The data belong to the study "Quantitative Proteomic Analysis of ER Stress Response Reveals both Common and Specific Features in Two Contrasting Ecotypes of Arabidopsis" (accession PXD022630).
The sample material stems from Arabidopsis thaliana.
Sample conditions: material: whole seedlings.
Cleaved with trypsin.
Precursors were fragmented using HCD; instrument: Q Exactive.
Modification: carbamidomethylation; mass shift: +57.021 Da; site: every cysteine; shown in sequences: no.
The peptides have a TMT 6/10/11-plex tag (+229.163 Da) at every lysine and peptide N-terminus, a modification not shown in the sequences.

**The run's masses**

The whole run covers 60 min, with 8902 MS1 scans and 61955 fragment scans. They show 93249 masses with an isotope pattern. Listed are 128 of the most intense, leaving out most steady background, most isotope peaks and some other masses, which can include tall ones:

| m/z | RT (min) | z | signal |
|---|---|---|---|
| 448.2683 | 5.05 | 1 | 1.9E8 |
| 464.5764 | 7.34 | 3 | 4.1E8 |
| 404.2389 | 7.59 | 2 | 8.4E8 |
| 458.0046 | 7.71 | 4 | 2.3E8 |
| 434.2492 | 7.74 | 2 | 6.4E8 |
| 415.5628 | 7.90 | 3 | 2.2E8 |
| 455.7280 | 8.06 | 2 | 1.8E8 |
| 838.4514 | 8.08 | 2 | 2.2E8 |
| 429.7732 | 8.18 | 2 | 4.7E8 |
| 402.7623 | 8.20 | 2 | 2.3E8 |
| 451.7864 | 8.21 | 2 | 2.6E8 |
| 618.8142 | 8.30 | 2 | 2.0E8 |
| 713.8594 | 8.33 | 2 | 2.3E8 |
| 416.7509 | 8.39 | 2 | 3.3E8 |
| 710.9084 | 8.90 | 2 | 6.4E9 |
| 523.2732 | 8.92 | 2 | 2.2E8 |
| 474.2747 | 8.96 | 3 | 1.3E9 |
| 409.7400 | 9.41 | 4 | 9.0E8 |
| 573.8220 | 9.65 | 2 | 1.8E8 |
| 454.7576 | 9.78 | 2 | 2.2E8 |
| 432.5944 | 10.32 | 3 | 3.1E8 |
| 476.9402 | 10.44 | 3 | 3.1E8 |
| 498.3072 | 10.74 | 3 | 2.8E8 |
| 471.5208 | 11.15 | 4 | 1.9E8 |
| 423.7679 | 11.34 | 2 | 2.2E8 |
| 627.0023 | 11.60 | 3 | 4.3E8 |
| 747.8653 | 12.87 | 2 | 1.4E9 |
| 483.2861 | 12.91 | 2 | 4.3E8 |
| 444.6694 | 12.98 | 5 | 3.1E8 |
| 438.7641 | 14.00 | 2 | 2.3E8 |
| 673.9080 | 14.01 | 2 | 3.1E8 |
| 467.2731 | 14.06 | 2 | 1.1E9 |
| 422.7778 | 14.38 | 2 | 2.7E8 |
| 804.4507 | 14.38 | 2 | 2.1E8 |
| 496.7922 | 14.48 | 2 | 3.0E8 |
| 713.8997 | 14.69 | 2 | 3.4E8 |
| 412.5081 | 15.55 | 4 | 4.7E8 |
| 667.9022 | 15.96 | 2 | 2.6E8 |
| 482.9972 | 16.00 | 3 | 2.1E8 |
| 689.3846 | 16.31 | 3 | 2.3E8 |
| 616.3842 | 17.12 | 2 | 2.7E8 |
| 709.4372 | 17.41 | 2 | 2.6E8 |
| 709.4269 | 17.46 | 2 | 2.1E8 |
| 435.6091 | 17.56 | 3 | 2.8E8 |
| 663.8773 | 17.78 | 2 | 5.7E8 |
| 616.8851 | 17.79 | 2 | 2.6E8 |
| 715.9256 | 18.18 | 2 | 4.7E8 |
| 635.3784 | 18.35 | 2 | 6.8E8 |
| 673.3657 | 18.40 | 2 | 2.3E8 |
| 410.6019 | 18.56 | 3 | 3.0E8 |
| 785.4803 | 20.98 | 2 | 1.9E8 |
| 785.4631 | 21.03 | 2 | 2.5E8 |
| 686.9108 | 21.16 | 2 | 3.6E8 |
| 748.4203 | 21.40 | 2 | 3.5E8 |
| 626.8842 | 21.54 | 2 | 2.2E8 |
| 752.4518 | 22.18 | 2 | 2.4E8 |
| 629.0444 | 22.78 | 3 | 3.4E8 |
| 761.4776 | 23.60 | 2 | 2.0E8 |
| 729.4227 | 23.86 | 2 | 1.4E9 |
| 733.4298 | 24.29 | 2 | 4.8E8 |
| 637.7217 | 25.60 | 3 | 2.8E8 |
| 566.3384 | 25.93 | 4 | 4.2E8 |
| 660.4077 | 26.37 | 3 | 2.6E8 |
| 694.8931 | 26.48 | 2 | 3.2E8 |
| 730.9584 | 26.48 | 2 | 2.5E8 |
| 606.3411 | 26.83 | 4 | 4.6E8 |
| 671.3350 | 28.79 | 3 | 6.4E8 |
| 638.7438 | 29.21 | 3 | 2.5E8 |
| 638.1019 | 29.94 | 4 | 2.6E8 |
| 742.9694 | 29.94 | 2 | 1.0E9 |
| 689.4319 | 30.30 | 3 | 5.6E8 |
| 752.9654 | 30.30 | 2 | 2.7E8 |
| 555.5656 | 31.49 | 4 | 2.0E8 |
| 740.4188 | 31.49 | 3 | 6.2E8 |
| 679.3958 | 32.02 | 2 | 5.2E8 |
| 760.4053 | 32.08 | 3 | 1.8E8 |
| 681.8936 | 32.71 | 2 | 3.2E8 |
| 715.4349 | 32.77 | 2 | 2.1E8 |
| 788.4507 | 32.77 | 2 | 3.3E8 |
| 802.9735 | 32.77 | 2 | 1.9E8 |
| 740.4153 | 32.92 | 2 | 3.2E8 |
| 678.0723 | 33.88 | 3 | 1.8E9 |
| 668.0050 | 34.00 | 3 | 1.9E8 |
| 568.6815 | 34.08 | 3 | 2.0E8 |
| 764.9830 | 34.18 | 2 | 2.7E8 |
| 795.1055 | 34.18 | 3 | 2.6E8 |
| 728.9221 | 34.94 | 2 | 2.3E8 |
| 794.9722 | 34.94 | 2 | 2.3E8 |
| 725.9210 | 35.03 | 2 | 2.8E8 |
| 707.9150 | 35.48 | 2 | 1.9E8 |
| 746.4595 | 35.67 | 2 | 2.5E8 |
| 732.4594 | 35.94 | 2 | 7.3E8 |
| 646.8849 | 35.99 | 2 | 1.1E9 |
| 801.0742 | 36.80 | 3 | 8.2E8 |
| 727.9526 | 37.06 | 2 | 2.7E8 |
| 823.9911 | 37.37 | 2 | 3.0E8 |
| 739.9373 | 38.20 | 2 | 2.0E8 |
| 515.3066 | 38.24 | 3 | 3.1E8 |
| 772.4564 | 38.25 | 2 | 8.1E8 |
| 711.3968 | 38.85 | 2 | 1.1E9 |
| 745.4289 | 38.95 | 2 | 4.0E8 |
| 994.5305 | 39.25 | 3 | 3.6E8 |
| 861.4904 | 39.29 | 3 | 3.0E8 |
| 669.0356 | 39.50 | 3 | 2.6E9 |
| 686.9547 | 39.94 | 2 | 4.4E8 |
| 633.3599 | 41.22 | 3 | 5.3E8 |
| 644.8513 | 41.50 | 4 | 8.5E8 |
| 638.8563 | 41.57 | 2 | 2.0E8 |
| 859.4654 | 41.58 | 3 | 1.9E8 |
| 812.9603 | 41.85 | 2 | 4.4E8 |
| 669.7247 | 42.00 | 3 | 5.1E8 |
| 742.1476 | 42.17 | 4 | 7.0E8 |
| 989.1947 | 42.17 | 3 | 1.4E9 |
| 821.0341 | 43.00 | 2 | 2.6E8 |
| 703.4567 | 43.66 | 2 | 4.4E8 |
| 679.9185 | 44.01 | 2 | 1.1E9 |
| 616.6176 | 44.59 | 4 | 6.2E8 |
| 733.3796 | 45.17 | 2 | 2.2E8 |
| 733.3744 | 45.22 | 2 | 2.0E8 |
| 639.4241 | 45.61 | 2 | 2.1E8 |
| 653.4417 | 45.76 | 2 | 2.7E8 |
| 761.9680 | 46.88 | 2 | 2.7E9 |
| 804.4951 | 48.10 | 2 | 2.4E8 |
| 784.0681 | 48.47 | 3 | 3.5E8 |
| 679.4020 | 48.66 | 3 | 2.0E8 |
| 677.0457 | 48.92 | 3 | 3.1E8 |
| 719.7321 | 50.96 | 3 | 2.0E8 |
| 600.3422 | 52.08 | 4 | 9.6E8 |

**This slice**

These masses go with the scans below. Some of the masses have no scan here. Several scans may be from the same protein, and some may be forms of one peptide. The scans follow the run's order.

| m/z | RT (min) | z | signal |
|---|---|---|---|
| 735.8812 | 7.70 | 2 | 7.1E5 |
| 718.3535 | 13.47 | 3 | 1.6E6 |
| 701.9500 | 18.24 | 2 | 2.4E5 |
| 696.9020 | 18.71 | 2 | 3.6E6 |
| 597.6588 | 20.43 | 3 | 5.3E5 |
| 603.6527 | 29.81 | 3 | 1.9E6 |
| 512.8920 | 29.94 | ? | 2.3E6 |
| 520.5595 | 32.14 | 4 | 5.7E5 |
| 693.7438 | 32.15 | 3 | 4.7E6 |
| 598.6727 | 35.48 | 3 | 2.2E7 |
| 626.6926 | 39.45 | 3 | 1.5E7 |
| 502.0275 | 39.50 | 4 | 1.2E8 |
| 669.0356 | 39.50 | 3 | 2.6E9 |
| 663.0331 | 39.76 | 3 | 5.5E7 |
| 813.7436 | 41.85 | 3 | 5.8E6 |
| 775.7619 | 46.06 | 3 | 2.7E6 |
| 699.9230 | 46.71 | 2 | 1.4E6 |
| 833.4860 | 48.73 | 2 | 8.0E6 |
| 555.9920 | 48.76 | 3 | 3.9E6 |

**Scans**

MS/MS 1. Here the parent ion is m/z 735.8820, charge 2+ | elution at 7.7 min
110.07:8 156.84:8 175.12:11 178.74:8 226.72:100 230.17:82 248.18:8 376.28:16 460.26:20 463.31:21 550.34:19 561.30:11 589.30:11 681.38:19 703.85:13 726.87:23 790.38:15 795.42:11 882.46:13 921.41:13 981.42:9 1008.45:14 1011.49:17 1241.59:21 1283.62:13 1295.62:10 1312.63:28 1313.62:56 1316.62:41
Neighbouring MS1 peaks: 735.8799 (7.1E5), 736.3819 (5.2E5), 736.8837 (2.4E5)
Candidates, best first:
1. TEESNMSSK 0.90
From: Small RNA degrading nuclease 3 (SDN3, Q8RXK2)
Peak labels:
y1 376.28
y2 463.31
y3 550.34
y4 681.38
y5 795.42
y6 882.46
y7 1011.49
b2 460.26
b3 589.30
b5 790.38
b6 921.41
b7 1008.45
a3 561.30
prec-H2O^2 726.87
tag ion 230.17

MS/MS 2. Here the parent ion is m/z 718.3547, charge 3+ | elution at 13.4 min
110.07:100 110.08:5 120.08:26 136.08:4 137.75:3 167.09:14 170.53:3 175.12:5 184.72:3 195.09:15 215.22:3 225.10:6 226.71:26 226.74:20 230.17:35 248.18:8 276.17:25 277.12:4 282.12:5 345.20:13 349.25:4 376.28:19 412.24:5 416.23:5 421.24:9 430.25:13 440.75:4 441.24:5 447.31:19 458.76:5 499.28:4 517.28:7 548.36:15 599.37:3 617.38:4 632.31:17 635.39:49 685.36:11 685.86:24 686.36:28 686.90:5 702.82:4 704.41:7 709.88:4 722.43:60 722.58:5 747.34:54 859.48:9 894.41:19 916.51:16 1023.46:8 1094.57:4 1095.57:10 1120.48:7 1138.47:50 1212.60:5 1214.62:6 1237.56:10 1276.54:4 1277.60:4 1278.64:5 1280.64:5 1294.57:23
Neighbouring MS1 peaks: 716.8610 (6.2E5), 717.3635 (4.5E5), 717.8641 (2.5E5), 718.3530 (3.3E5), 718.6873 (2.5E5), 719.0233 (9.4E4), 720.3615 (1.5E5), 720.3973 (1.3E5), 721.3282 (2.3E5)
Candidates, best first:
1. DATDDFEDVGHSSTAK 0.99
From: Cytochrome B5 isoform D (CYTB5-D, Q9ZWT2)
Peak labels:
y1 376.28
y2 447.31
y3 548.36
y4 635.39
y5 722.43
y6 859.48
y6^2 430.25
y7 916.51
y7^2 458.76
b1 345.20
b2 416.23
b3 517.28
b4 632.31
b5 747.34
b6 894.41
b7 1023.46
b8 1138.47
b9 1237.56
b10 1294.57
y4-H2O 617.38
y5-H2O 704.41
y6-H2O^2 421.24
b3-H2O 499.28
b10-H2O 1276.54
int(GH-CO) 167.09
int(GH) 195.09
int(HS) 225.10
int(FE) 277.12
int(GHS) 282.12
H immonium 110.07
F immonium 120.08
tag ion 230.17

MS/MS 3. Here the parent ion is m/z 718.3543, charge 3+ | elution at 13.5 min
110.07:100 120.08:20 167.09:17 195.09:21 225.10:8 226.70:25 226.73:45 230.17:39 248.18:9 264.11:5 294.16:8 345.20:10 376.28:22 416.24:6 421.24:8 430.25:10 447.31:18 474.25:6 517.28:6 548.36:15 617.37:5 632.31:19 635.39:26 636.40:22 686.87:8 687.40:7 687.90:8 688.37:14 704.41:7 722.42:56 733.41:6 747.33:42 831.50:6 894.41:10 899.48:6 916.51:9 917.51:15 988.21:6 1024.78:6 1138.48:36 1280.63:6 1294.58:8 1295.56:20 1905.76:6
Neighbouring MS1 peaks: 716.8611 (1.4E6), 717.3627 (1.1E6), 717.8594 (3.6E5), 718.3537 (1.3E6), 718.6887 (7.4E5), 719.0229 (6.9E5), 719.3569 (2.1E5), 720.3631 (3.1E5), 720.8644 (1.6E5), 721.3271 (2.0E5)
The same precursor as scan 2 and at about the same time. The peaks in common include that scan's b10, y1, y2, y3, y4, y5, y6^2 and y7.
Candidates, best first:
1. DATDDFEDVGHSSTAK 0.90
From: Cytochrome B5 isoform D (CYTB5-D, Q9ZWT2)
Peak labels:
y1 376.28
y2 447.31
y3 548.36
y4 635.39
y5 722.42
y6^2 430.25
y7 916.51
b1 345.20
b2 416.24
b3 517.28
b4 632.31
b5 747.33
b6 894.41
b8 1138.48
b10 1294.58
y5-H2O 704.41
y6-H2O^2 421.24
y7-NH3 899.48
int(GH-CO) 167.09
int(GH) 195.09
int(HS) 225.10
int(VGH) 294.16
H immonium 110.07
F immonium 120.08
tag ion 230.17
y4 13C 636.40

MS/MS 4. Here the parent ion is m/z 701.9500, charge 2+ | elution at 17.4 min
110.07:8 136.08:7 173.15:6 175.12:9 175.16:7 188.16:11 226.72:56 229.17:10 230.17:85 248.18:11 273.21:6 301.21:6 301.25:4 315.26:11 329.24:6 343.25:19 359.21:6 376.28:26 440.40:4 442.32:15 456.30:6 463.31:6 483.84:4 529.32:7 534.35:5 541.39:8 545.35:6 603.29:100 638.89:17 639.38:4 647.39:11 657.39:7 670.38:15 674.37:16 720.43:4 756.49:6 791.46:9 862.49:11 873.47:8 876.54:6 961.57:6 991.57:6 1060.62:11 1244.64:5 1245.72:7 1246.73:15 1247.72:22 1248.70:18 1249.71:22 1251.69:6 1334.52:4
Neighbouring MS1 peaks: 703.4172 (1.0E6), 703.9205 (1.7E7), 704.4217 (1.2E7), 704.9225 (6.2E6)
Candidates, best first:
1. IVVAGSPSSK 0.98
From: Calcium-dependent phosphotriesterase superfamily protein (AN1_LOCUS11267, A0A654F2R1)
Peak labels:
y1 376.28
y2 463.31
y4 647.39
y6 791.46
y7 862.49
y8 961.57
y9 1060.62
b1 343.25
b2 442.32
b3 541.39
b6 756.49
y5-NH3^2 359.21
a1 315.26
tag ion 230.17

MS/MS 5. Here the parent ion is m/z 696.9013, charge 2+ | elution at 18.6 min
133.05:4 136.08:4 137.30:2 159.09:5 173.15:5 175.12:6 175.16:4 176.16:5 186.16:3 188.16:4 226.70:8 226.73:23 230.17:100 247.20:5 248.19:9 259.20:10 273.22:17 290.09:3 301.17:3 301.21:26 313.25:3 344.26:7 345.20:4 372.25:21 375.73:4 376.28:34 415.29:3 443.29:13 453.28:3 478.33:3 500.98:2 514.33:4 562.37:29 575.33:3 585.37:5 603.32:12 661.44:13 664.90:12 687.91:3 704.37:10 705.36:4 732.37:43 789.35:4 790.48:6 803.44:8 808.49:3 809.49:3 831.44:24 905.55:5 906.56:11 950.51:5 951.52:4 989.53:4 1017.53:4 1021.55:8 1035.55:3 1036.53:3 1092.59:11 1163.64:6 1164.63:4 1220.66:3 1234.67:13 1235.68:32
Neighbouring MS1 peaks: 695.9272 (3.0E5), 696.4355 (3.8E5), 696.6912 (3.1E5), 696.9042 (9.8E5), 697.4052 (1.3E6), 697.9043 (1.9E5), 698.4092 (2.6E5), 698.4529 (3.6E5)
Candidates, best first:
1. AAACEVWK 0.99
From: Ribulose bisphosphate carboxylase large chain (rbcL, O03042)
Peak labels:
y1 376.28
y2 562.37
y3 661.44
y4 790.48
y5 950.51
y6 1021.55
y7 1092.59
b1 301.21
b2 372.25
b3 443.29
b4 603.32
b5 732.37
b6 831.44
b7 1017.53
a1 273.22
a2 344.26
a3 415.29
a4 575.33
a5 704.37
a6 803.44
a7 989.53
prec-H2O^2 687.91
int(CE) 290.09
C(cam) immonium 133.05
W immonium 159.09
tag ion 230.17
a5 13C 705.36
y5 13C 951.52

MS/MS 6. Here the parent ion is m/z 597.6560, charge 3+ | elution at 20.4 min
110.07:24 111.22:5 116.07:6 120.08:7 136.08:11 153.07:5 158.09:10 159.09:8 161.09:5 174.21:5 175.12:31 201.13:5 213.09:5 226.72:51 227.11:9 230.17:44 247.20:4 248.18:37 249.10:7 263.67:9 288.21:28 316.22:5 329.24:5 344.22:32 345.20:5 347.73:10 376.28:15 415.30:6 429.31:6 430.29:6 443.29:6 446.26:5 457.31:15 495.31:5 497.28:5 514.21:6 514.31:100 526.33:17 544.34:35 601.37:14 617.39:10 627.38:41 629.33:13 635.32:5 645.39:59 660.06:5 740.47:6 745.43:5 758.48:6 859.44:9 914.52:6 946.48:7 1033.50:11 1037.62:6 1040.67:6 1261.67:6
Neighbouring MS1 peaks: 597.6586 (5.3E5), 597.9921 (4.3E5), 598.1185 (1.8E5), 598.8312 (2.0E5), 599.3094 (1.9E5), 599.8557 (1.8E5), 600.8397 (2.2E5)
Candidates, best first:
1. NLSTISSTEDPELR 0.99
From: Dihydrofolate synthetase (DHFS, F4JYE9)
Peak labels:
y1 175.12
y2 288.21
y4 514.31
y5 629.33
y7 859.44
y8 946.48
y9 1033.50
b1 344.22
b2 457.31
b3 544.34
b4 645.39
b5 758.48
y1-NH3 158.09
y4-NH3 497.28
b3-H2O 526.33
b4-H2O 627.38
b5-H2O 740.47
b7-H2O 914.52
a1 316.22
a2 429.31
a4 617.39
int(LS) 201.13
int(DP) 213.09
int(PE) 227.11
tag ion 230.17

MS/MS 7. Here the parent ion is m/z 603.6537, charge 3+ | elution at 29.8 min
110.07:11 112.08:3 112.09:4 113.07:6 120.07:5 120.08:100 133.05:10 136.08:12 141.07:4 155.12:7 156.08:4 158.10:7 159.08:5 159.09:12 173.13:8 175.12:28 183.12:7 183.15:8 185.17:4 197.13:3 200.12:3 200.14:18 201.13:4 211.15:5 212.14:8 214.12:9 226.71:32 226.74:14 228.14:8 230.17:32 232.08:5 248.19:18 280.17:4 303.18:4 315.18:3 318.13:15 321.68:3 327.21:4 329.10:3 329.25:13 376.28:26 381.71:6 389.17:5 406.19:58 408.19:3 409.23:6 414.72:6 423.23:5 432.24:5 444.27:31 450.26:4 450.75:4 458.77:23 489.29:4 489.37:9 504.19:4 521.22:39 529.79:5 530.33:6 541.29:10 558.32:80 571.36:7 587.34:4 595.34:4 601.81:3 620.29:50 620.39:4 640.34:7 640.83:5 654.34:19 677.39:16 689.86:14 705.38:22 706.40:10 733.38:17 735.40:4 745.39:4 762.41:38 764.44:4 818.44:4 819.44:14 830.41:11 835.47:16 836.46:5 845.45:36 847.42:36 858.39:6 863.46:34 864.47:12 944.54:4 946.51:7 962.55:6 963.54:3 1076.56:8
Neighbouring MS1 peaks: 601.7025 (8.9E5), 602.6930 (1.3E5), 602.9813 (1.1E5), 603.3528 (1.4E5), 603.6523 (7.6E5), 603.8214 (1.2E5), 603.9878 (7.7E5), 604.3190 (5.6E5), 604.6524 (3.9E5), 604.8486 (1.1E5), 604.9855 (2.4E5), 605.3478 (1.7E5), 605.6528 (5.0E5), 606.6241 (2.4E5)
Candidates, best first:
1. VDNFGTVNLVDACR 0.99
From: Uncharacterized protein At2g34460, chloroplastic (At2g34460, Q8H124)
Peak labels:
y1 175.12
y3 406.19
y4 521.22
y5 620.29
y6 733.38
y7 847.42
b1 329.25
b2 444.27
b3 558.32
b4 705.38
b5 762.41
b6 863.46
b8 1076.56
y1-NH3 158.10
y2-NH3 318.13
y3-NH3 389.17
y4-NH3 504.19
b3-NH3 541.29
b5-NH3 745.39
b6-H2O 845.45
a4 677.39
a6 835.47
int(GT-H2O) 141.07
int(GT) 159.08
int(TV-CO) 173.13
int(TV-H2O) 183.12
int(NL-CO) 200.14
int(TV) 201.13
int(VN) 214.12
int(NL) 228.14
int(AC) 232.08
int(VNL) 327.21
R-NH3 immonium 112.09
F immonium 120.08
C(cam) immonium 133.05
tag ion 230.17
b4 13C 706.40
a6 13C 836.46
b6 13C 864.47

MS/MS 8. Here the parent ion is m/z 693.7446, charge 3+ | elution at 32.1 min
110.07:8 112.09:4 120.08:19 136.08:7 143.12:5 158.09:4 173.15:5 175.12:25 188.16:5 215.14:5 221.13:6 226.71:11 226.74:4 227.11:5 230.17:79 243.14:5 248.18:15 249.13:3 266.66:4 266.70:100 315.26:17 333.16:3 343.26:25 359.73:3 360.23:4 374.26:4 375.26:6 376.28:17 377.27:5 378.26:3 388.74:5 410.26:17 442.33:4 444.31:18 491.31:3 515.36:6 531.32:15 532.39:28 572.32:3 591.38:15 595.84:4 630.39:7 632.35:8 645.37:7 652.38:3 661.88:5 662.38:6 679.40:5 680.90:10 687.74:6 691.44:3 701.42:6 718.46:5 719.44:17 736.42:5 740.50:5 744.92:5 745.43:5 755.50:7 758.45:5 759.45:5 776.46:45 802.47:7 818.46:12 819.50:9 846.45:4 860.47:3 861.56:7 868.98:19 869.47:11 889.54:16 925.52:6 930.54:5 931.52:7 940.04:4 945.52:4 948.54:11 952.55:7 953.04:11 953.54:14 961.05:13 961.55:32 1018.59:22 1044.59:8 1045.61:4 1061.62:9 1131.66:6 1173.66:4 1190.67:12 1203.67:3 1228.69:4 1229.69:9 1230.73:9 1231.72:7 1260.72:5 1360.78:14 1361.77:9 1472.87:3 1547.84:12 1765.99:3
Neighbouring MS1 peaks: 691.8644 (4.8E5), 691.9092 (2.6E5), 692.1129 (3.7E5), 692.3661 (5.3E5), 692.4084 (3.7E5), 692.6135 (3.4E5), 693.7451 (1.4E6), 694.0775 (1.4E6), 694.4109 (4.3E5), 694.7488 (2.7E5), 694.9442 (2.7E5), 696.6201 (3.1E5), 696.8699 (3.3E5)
Candidates, best first:
1. LTFQGIELETADKR 0.99
From: Protein TRIGALACTOSYLDIACYLGLYCEROL 5, chloroplastic (TGD5, Q8VY77)
Peak labels:
y1 175.12
y2 532.39
y2^2 266.70
y4 718.46
y4^2 359.73
y5 819.50
y5^2 410.26
y6 948.54
y7 1061.62
y7^2 531.32
y8 1190.67
y8^2 595.84
y9^2 652.38
y10 1360.78
y10^2 680.90
y11^2 744.92
y12^2 818.46
y13^2 868.98
b1 343.26
b2 444.31
b3 591.38
b4 719.44
b5 776.46
b6 889.54
b7 1018.59
b8 1131.66
b9 1260.72
b10 1361.77
b12 1547.84
b13^2 953.04
y1-NH3 158.09
y2-NH3 515.36
y3-NH3 630.39
y5-NH3 802.47
y6-H2O 930.54
y6-NH3 931.52
y7-NH3 1044.59
y8-NH3 1173.66
y11-NH3^2 736.42
y13-NH3^2 860.47
b4-H2O 701.42
b5-H2O 758.45
a1 315.26
a4 691.44
a6 861.56
prec-H2O^3 687.74
int(IE-CO) 215.14
int(TF-CO) 221.13
int(IE) 243.14
int(TF) 249.13
int(FQG) 333.16
R-NH3 immonium 112.09
F immonium 120.08
tag ion 230.17
y11^2 13C 745.43
y13^2 13C 869.47
b13^2 13C 953.54

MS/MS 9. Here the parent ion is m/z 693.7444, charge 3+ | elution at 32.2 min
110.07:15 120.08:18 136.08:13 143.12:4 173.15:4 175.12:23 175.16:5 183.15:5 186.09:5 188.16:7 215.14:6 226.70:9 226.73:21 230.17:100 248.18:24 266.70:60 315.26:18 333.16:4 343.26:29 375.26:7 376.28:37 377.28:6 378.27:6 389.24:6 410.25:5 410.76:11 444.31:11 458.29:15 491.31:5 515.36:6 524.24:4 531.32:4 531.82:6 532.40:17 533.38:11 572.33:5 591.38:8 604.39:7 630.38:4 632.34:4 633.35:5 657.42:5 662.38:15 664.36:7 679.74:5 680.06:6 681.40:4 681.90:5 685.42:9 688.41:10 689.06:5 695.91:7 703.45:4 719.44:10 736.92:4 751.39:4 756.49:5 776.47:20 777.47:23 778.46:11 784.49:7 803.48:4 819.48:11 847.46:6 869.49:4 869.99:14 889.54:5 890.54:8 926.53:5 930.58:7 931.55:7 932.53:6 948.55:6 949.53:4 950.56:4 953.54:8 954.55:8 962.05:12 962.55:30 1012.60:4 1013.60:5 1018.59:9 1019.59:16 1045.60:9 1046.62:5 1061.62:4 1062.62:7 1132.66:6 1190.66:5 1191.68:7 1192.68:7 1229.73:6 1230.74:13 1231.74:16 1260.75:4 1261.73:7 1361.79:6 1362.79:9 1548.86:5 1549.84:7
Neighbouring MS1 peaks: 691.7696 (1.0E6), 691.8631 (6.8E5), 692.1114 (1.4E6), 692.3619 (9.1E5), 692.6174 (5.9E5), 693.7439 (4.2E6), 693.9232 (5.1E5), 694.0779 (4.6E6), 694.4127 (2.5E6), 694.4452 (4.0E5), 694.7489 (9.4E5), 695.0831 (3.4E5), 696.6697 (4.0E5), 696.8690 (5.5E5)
Same precursor as scan 8 and at about the same time. Shared peaks include that scan's y2, y2^2, y5, y5^2, y6, y7, y7^2 and y8.
Candidates, best first:
1. LTFQGIELETADKR 0.99
From: Protein TRIGALACTOSYLDIACYLGLYCEROL 5, chloroplastic (TGD5, Q8VY77)
Peak labels:
y1 175.12
y2 532.40
y2^2 266.70
y5 819.48
y5^2 410.25
y6 948.55
y7 1061.62
y7^2 531.32
y8 1190.66
b1 343.26
b2 444.31
b3 591.38
b4 719.44
b5 776.47
b6 889.54
b7 1018.59
b9 1260.75
b10 1361.79
y2-NH3 515.36
y3-NH3 630.38
y6-NH3 931.55
a1 315.26
int(FQG) 333.16
F immonium 120.08
tag ion 230.17
y8 13C 1191.68
y8 13C2 1192.68
b10 13C 1362.79

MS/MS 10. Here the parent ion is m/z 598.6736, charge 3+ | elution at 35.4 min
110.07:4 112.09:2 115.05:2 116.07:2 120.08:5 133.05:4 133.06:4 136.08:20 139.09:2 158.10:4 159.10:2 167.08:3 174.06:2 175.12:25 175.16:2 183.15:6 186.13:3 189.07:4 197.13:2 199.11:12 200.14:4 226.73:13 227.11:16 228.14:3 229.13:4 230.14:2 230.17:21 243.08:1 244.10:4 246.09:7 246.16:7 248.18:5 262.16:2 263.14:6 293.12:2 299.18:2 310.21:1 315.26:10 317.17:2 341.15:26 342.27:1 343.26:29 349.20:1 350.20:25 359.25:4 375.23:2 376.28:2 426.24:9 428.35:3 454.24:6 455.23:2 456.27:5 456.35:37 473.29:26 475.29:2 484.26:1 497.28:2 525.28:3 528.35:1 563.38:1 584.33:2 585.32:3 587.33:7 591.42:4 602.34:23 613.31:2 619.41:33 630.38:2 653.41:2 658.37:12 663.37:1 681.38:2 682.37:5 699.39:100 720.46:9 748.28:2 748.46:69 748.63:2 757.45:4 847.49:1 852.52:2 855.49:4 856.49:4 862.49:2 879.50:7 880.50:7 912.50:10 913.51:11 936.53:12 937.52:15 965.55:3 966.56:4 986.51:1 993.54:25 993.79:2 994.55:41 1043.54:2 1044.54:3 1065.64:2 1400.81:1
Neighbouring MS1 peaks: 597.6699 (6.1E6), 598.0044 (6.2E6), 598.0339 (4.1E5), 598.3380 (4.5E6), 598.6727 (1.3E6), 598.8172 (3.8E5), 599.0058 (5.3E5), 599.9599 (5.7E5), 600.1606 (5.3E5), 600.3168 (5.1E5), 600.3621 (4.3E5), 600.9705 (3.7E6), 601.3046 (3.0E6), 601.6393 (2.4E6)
Candidates, best first:
1. ILYEMGGVPENIAR isolated at M+3 0.99
From: Large ribosomal subunit protein uL16c (rpl16, P56793)
Peak labels:
y1 175.12
y2 246.16
y3 359.25
y4 473.29
y5 602.34
y6 699.39
y6^2 350.20
y8 855.49
y9 912.50
b1 343.26
b2 456.35
b3 619.41
b4 748.46
b5 879.50
b6 936.53
b7 993.54
y1-NH3 158.10
y2-NH3 229.13
y4-NH3 456.27
y5-H2O 584.33
y6-H2O 681.38
a1 315.26
a2 428.35
a3 591.42
a4 720.46
a7 965.55
int(GG) 115.05
int(MG) 189.07
int(VP) 197.13
int(PE-CO) 199.11
int(NI-CO) 200.14
int(PE) 227.11
int(NI) 228.14
int(EN) 244.10
int(MGG) 246.09
int(YE) 293.12
int(NIA) 299.18
int(PEN) 341.15
int(PENI) 454.24
int(PENIA) 525.28
R-NH3 immonium 112.09
Y immonium 136.08
tag ion 230.17
y2-NH3 13C 230.14
int(PENI) 13C 455.23
y5-H2O 13C 585.32
y6-H2O 13C 682.37
y8 13C 856.49
b5 13C 880.50
y9 13C 913.51
b6 13C 937.52
a7 13C 966.56
b7 13C 994.55

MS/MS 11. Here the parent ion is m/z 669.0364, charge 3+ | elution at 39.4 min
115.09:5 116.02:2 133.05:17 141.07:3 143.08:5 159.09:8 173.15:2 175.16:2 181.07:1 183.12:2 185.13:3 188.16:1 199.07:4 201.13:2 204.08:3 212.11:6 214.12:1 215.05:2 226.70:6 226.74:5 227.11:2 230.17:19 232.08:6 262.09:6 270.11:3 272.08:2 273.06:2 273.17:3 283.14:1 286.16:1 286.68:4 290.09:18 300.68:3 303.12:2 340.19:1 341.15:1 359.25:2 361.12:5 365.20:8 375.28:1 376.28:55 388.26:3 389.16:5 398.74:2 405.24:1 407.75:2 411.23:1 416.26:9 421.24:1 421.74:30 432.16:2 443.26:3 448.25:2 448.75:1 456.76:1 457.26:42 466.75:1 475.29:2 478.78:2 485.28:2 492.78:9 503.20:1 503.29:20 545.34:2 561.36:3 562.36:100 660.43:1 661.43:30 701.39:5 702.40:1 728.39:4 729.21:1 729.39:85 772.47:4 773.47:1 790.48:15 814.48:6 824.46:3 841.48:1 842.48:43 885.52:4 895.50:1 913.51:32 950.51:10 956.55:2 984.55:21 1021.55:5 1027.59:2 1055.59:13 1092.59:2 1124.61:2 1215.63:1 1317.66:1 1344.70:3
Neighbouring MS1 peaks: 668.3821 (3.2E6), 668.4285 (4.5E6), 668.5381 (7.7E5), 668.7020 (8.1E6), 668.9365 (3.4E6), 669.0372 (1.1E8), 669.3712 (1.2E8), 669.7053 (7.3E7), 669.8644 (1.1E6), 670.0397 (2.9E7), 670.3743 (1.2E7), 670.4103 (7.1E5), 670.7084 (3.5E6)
Against scan 5, this peptide measures about 612.30 Da heavier. Shared peaks include scan 5's y1, y2, y3, y4, y5, y6 and y7. Shifted by that mass: that scan's b1 to 913.51 (b6 here), b2 to 984.55 (b7 here), b3 to 1055.59 (b8 here), b4 to 1215.63 (b9 here).
Candidates, best first:
1. WSPELAAACEVWK 0.99
From: Ribulose bisphosphate carboxylase large chain (rbcL, O03042)
Peak labels:
y1 376.28
y2 562.36
y3 661.43
y4 790.48
y5 950.51
y6 1021.55
y7 1092.59
b1 416.26
b2 503.29
b4 729.39
b5 842.48
b6 913.51
b7 984.55
b8 1055.59
b9 1215.63
y1-NH3 359.25
y2-NH3 545.34
y2-NH3^2 273.17
y4-H2O 772.47
y5-H2O^2 466.75
b2-H2O 485.28
b5-H2O 824.46
b6-H2O 895.50
a1 388.26
a2 475.29
a4 701.39
a5 814.48
a6 885.52
a7 956.55
a8 1027.59
int(AA-CO) 115.09
int(AA) 143.08
int(LA) 185.13
int(AC-CO) 204.08
int(AAA) 214.12
int(PE) 227.11
int(AC) 232.08
int(CE-CO) 262.09
int(CE-H2O) 272.08
int(VW) 286.16
int(CE) 290.09
int(AAC) 303.12
int(PEL) 340.19
int(ACE) 361.12
int(CEV) 389.16
int(PELA) 411.23
int(AACE) 432.16
C(cam) immonium 133.05
W immonium 159.09
tag ion 230.17
a4 13C 702.40
y4-H2O 13C 773.47

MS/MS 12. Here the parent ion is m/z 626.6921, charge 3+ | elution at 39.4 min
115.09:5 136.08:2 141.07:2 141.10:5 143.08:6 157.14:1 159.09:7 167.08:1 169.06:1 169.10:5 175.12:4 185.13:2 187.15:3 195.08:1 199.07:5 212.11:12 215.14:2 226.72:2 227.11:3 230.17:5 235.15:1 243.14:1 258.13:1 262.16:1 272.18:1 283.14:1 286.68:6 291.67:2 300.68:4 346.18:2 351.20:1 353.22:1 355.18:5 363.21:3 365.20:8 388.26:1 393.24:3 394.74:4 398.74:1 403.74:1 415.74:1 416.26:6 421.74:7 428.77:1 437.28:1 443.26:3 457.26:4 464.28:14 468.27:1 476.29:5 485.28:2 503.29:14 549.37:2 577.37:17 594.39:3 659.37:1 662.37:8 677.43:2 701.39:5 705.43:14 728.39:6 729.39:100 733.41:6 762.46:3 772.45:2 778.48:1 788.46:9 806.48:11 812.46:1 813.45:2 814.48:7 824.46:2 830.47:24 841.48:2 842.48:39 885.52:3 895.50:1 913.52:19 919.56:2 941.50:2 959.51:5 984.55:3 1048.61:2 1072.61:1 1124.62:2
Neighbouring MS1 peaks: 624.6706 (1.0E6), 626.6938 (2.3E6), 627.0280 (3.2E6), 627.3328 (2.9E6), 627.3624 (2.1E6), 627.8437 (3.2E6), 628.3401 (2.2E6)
Candidates, best first:
1. YALQTLEPAWITSR 0.99
From: Large ribosomal subunit protein uL16c (rpl16, P56793) (or a close relative)
Peak labels:
y1 175.12
y2 262.16
y3 363.21
y4 476.29
y5 662.37
y6 733.41
y7 830.47
y7^2 415.74
y8 959.51
y9 1072.61
b1 393.24
b2 464.28
b3 577.37
b4 705.43
b5 806.48
b6 919.56
b7 1048.61
y3-NH3 346.18
y7-H2O 812.46
y8-H2O 941.50
b5-H2O 788.46
a3 549.37
a4 677.43
a5 778.48
int(PAW) 355.18
int(PAWI) 468.27
Y immonium 136.08
W immonium 159.09
tag ion 230.17

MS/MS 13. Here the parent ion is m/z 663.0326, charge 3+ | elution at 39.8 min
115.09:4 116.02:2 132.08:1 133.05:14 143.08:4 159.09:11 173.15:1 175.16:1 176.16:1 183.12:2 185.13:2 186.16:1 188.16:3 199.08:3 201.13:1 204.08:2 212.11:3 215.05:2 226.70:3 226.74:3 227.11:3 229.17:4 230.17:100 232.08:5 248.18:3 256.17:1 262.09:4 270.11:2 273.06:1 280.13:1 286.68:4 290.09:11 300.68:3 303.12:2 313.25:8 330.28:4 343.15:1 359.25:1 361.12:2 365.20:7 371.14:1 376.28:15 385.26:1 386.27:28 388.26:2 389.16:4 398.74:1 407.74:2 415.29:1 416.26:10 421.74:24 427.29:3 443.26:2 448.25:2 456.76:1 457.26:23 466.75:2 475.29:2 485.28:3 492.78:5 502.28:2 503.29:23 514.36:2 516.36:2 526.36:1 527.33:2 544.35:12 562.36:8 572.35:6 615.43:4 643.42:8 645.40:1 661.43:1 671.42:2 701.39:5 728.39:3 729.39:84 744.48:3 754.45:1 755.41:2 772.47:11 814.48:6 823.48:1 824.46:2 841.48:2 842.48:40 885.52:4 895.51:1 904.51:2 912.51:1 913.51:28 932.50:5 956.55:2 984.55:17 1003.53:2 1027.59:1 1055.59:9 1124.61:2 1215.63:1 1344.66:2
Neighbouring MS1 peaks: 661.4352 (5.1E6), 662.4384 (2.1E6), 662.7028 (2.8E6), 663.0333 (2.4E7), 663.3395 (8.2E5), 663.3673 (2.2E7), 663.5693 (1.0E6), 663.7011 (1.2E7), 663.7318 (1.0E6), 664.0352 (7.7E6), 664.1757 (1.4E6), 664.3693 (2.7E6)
Against scan 11, this peptide measures about 18.01 Da lighter. Recurring here: that scan's b5, b6, b7, b8, b9, y1, y2 and y3. Shifted by that mass: that scan's y4 to 772.47, y5 to 932.50, y6 to 1003.53.
Candidates, best first:
1. WSPELAAACE[Dehydrated]VWK 0.70
From: Ribulose bisphosphate carboxylase large chain (rbcL, O03042), if the peptide is right
Peak labels:
y1 376.28
y2 562.36
y3 661.43
y4 772.47
y5 932.50
y5^2 466.75
y6 1003.53
b1 416.26
b2 503.29
b4 729.39
b5 842.48
b6 913.51
b7 984.55
b8 1055.59
b9 1215.63
y1-NH3 359.25
y2-H2O 544.35
y3-H2O 643.42
y4-H2O 754.45
b2-H2O 485.28
b5-H2O 824.46
b6-H2O 895.51
a1 388.26
a2 475.29
a3 572.35
a4 701.39
a5 814.48
a6 885.52
a7 956.55
a8 1027.59
int(AA-CO) 115.09
int(AA) 143.08
int(LA) 185.13
int(AC-CO) 204.08
int(PE) 227.11
int(AC) 232.08
int(LAA) 256.17
int(AAC) 303.12
int(CE[Dehydrated]V) 371.14
C(cam) immonium 133.05
W immonium 159.09
tag ion 230.17

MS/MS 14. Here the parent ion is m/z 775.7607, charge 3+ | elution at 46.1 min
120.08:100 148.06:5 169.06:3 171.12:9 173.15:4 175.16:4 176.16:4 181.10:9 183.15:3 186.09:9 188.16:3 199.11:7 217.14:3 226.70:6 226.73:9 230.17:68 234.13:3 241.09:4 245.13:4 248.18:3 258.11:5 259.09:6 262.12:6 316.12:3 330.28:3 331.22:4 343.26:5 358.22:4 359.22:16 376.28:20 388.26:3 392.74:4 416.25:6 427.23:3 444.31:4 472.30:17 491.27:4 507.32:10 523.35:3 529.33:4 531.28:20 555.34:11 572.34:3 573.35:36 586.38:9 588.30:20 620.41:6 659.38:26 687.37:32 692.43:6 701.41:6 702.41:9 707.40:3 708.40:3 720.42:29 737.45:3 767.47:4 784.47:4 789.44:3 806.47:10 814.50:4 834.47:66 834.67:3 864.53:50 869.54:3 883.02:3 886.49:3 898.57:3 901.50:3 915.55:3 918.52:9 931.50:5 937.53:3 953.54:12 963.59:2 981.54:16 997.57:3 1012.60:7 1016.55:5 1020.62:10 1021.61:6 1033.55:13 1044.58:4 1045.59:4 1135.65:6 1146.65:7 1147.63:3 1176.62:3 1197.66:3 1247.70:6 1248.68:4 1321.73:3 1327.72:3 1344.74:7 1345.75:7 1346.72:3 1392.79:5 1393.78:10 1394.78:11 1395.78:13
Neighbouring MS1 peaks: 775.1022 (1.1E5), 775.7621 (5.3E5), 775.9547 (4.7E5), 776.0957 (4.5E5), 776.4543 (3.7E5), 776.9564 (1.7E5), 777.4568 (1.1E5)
Candidates, best first:
1. EITFNFPTIDKLDGQE 0.99
From: Ribulose bisphosphate carboxylase large chain (rbcL, O03042)
Peak labels:
y1 148.06
y6 918.52
y7 1033.55
y10 1344.74
b1 359.22
b2 472.30
b3 573.35
b4 720.42
b5 834.47
b6 981.54
b11^2 883.02
y2-H2O 258.11
y2-NH3 259.09
y3-NH3 316.12
y6-NH3 901.50
b3-H2O 555.34
b4-H2O 702.41
a1 331.22
a2 444.31
a4 692.43
a5 806.47
a6 953.54
int(PTID) 427.23
int(IDK) 586.38
int(DKLD) 701.41
F immonium 120.08
tag ion 230.17
y10 13C 1345.75

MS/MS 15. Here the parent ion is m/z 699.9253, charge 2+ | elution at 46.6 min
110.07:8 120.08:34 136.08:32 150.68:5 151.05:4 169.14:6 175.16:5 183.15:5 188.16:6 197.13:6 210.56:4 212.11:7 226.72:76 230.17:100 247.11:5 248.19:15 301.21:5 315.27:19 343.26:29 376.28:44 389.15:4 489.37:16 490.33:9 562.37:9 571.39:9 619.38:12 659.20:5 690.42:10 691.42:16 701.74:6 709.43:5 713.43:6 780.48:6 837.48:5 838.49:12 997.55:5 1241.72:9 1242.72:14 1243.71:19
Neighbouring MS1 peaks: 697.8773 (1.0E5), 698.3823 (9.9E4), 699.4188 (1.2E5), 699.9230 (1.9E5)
Candidates, best first:
1. LFEAFWK 0.99
From: CRAL-TRIO domain-containing protein (AN1_LOCUS21281, A0A654FYF1)
Peak labels:
y1 376.28
y2 562.37
y3 709.43
y4 780.48
b1 343.26
b2 490.33
b3 619.38
b4 690.42
b5 837.48
a1 315.27
prec-NH3^2 691.42
F immonium 120.08
tag ion 230.17

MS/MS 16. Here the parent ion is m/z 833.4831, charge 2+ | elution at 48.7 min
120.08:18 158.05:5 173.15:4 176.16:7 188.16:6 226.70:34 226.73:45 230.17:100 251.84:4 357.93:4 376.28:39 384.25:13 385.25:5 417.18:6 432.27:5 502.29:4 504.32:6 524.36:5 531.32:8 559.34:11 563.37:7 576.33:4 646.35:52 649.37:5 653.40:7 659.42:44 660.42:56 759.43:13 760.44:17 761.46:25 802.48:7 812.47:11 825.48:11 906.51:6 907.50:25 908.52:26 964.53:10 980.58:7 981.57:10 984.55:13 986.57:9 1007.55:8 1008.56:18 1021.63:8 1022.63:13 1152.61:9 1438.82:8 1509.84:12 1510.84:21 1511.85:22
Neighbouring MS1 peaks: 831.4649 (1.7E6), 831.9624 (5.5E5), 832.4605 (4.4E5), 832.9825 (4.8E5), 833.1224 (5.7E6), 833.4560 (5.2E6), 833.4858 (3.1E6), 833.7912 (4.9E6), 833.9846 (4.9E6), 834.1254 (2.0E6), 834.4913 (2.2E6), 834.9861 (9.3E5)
Candidates, best first:
1. PGFDIFTPWK 0.99
From: Uncharacterized protein At2g34460, chloroplastic (At2g34460, Q8H124)
Peak labels:
y1 376.28
y3 659.42
b2 384.25
b3 531.32
b4 646.35
b5 759.43
b6 906.51
b7 1007.55
y6-NH3^2 502.29
F immonium 120.08
tag ion 230.17
b2 13C 385.25

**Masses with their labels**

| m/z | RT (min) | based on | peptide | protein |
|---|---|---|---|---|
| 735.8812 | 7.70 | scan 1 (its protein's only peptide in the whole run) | TEESNMSSK | SDN3 (rests on one peptide) |
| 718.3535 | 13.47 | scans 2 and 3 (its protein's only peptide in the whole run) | DATDDFEDVGHSSTAK | CYTB5-D (rests on one peptide) |
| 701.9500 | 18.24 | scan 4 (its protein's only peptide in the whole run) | IVVAGSPSSK | Calcium-dependent phosphotriesterase superfamily protein (A0A654F2R1) (rests on one peptide) |
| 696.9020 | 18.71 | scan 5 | AAACEVWK | rbcL |
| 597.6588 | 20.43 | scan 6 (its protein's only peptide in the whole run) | NLSTISSTEDPELR | DHFS (rests on one peptide) |
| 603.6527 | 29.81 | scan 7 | VDNFGTVNLVDACR | At2g34460 |
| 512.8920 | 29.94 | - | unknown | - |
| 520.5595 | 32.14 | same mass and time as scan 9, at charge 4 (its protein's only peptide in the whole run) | LTFQGIELETADKR | TGD5 (rests on one peptide) |
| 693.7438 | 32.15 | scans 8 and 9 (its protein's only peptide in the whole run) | LTFQGIELETADKR | TGD5 (rests on one peptide) |
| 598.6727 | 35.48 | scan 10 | ILYEMGGVPENIAR isolated at M+3 | rpl16 |
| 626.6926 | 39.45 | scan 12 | YALQTLEPAWITSR | rpl16 (or a close relative) |
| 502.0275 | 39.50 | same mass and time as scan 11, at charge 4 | WSPELAAACEVWK | rbcL |
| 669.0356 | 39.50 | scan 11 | WSPELAAACEVWK | rbcL |
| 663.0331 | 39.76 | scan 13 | WSPELAAACE[Dehydrated]VWK (uncertain) | rbcL, if the peptide is right |
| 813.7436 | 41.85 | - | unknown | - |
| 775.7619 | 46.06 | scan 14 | EITFNFPTIDKLDGQE | rbcL |
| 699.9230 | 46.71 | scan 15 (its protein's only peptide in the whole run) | LFEAFWK | CRAL-TRIO domain-containing protein (A0A654FYF1) (rests on one peptide) |
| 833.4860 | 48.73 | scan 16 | PGFDIFTPWK | At2g34460 |
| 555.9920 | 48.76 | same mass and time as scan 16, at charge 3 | PGFDIFTPWK | At2g34460 |

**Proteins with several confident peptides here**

- Scans 5, 11 and 14: 3 peptides of Ribulose bisphosphate carboxylase large chain (rbcL, O03042). These scans cover residues 451-479 of its 479 residues. Scan 13 may belong here too.
- Scans 7 and 16: 2 peptides of Uncharacterized protein At2g34460, chloroplastic (At2g34460, Q8H124). These scans cover residues 126-149 of its 280 residues.
- Scans 10 and 12: 2 peptides of Large ribosomal subunit protein uL16c (rpl16, P56793). These scans cover residues 32-45 and 102-115 of its 135 residues. 1 of the peptides could also come from a close relative.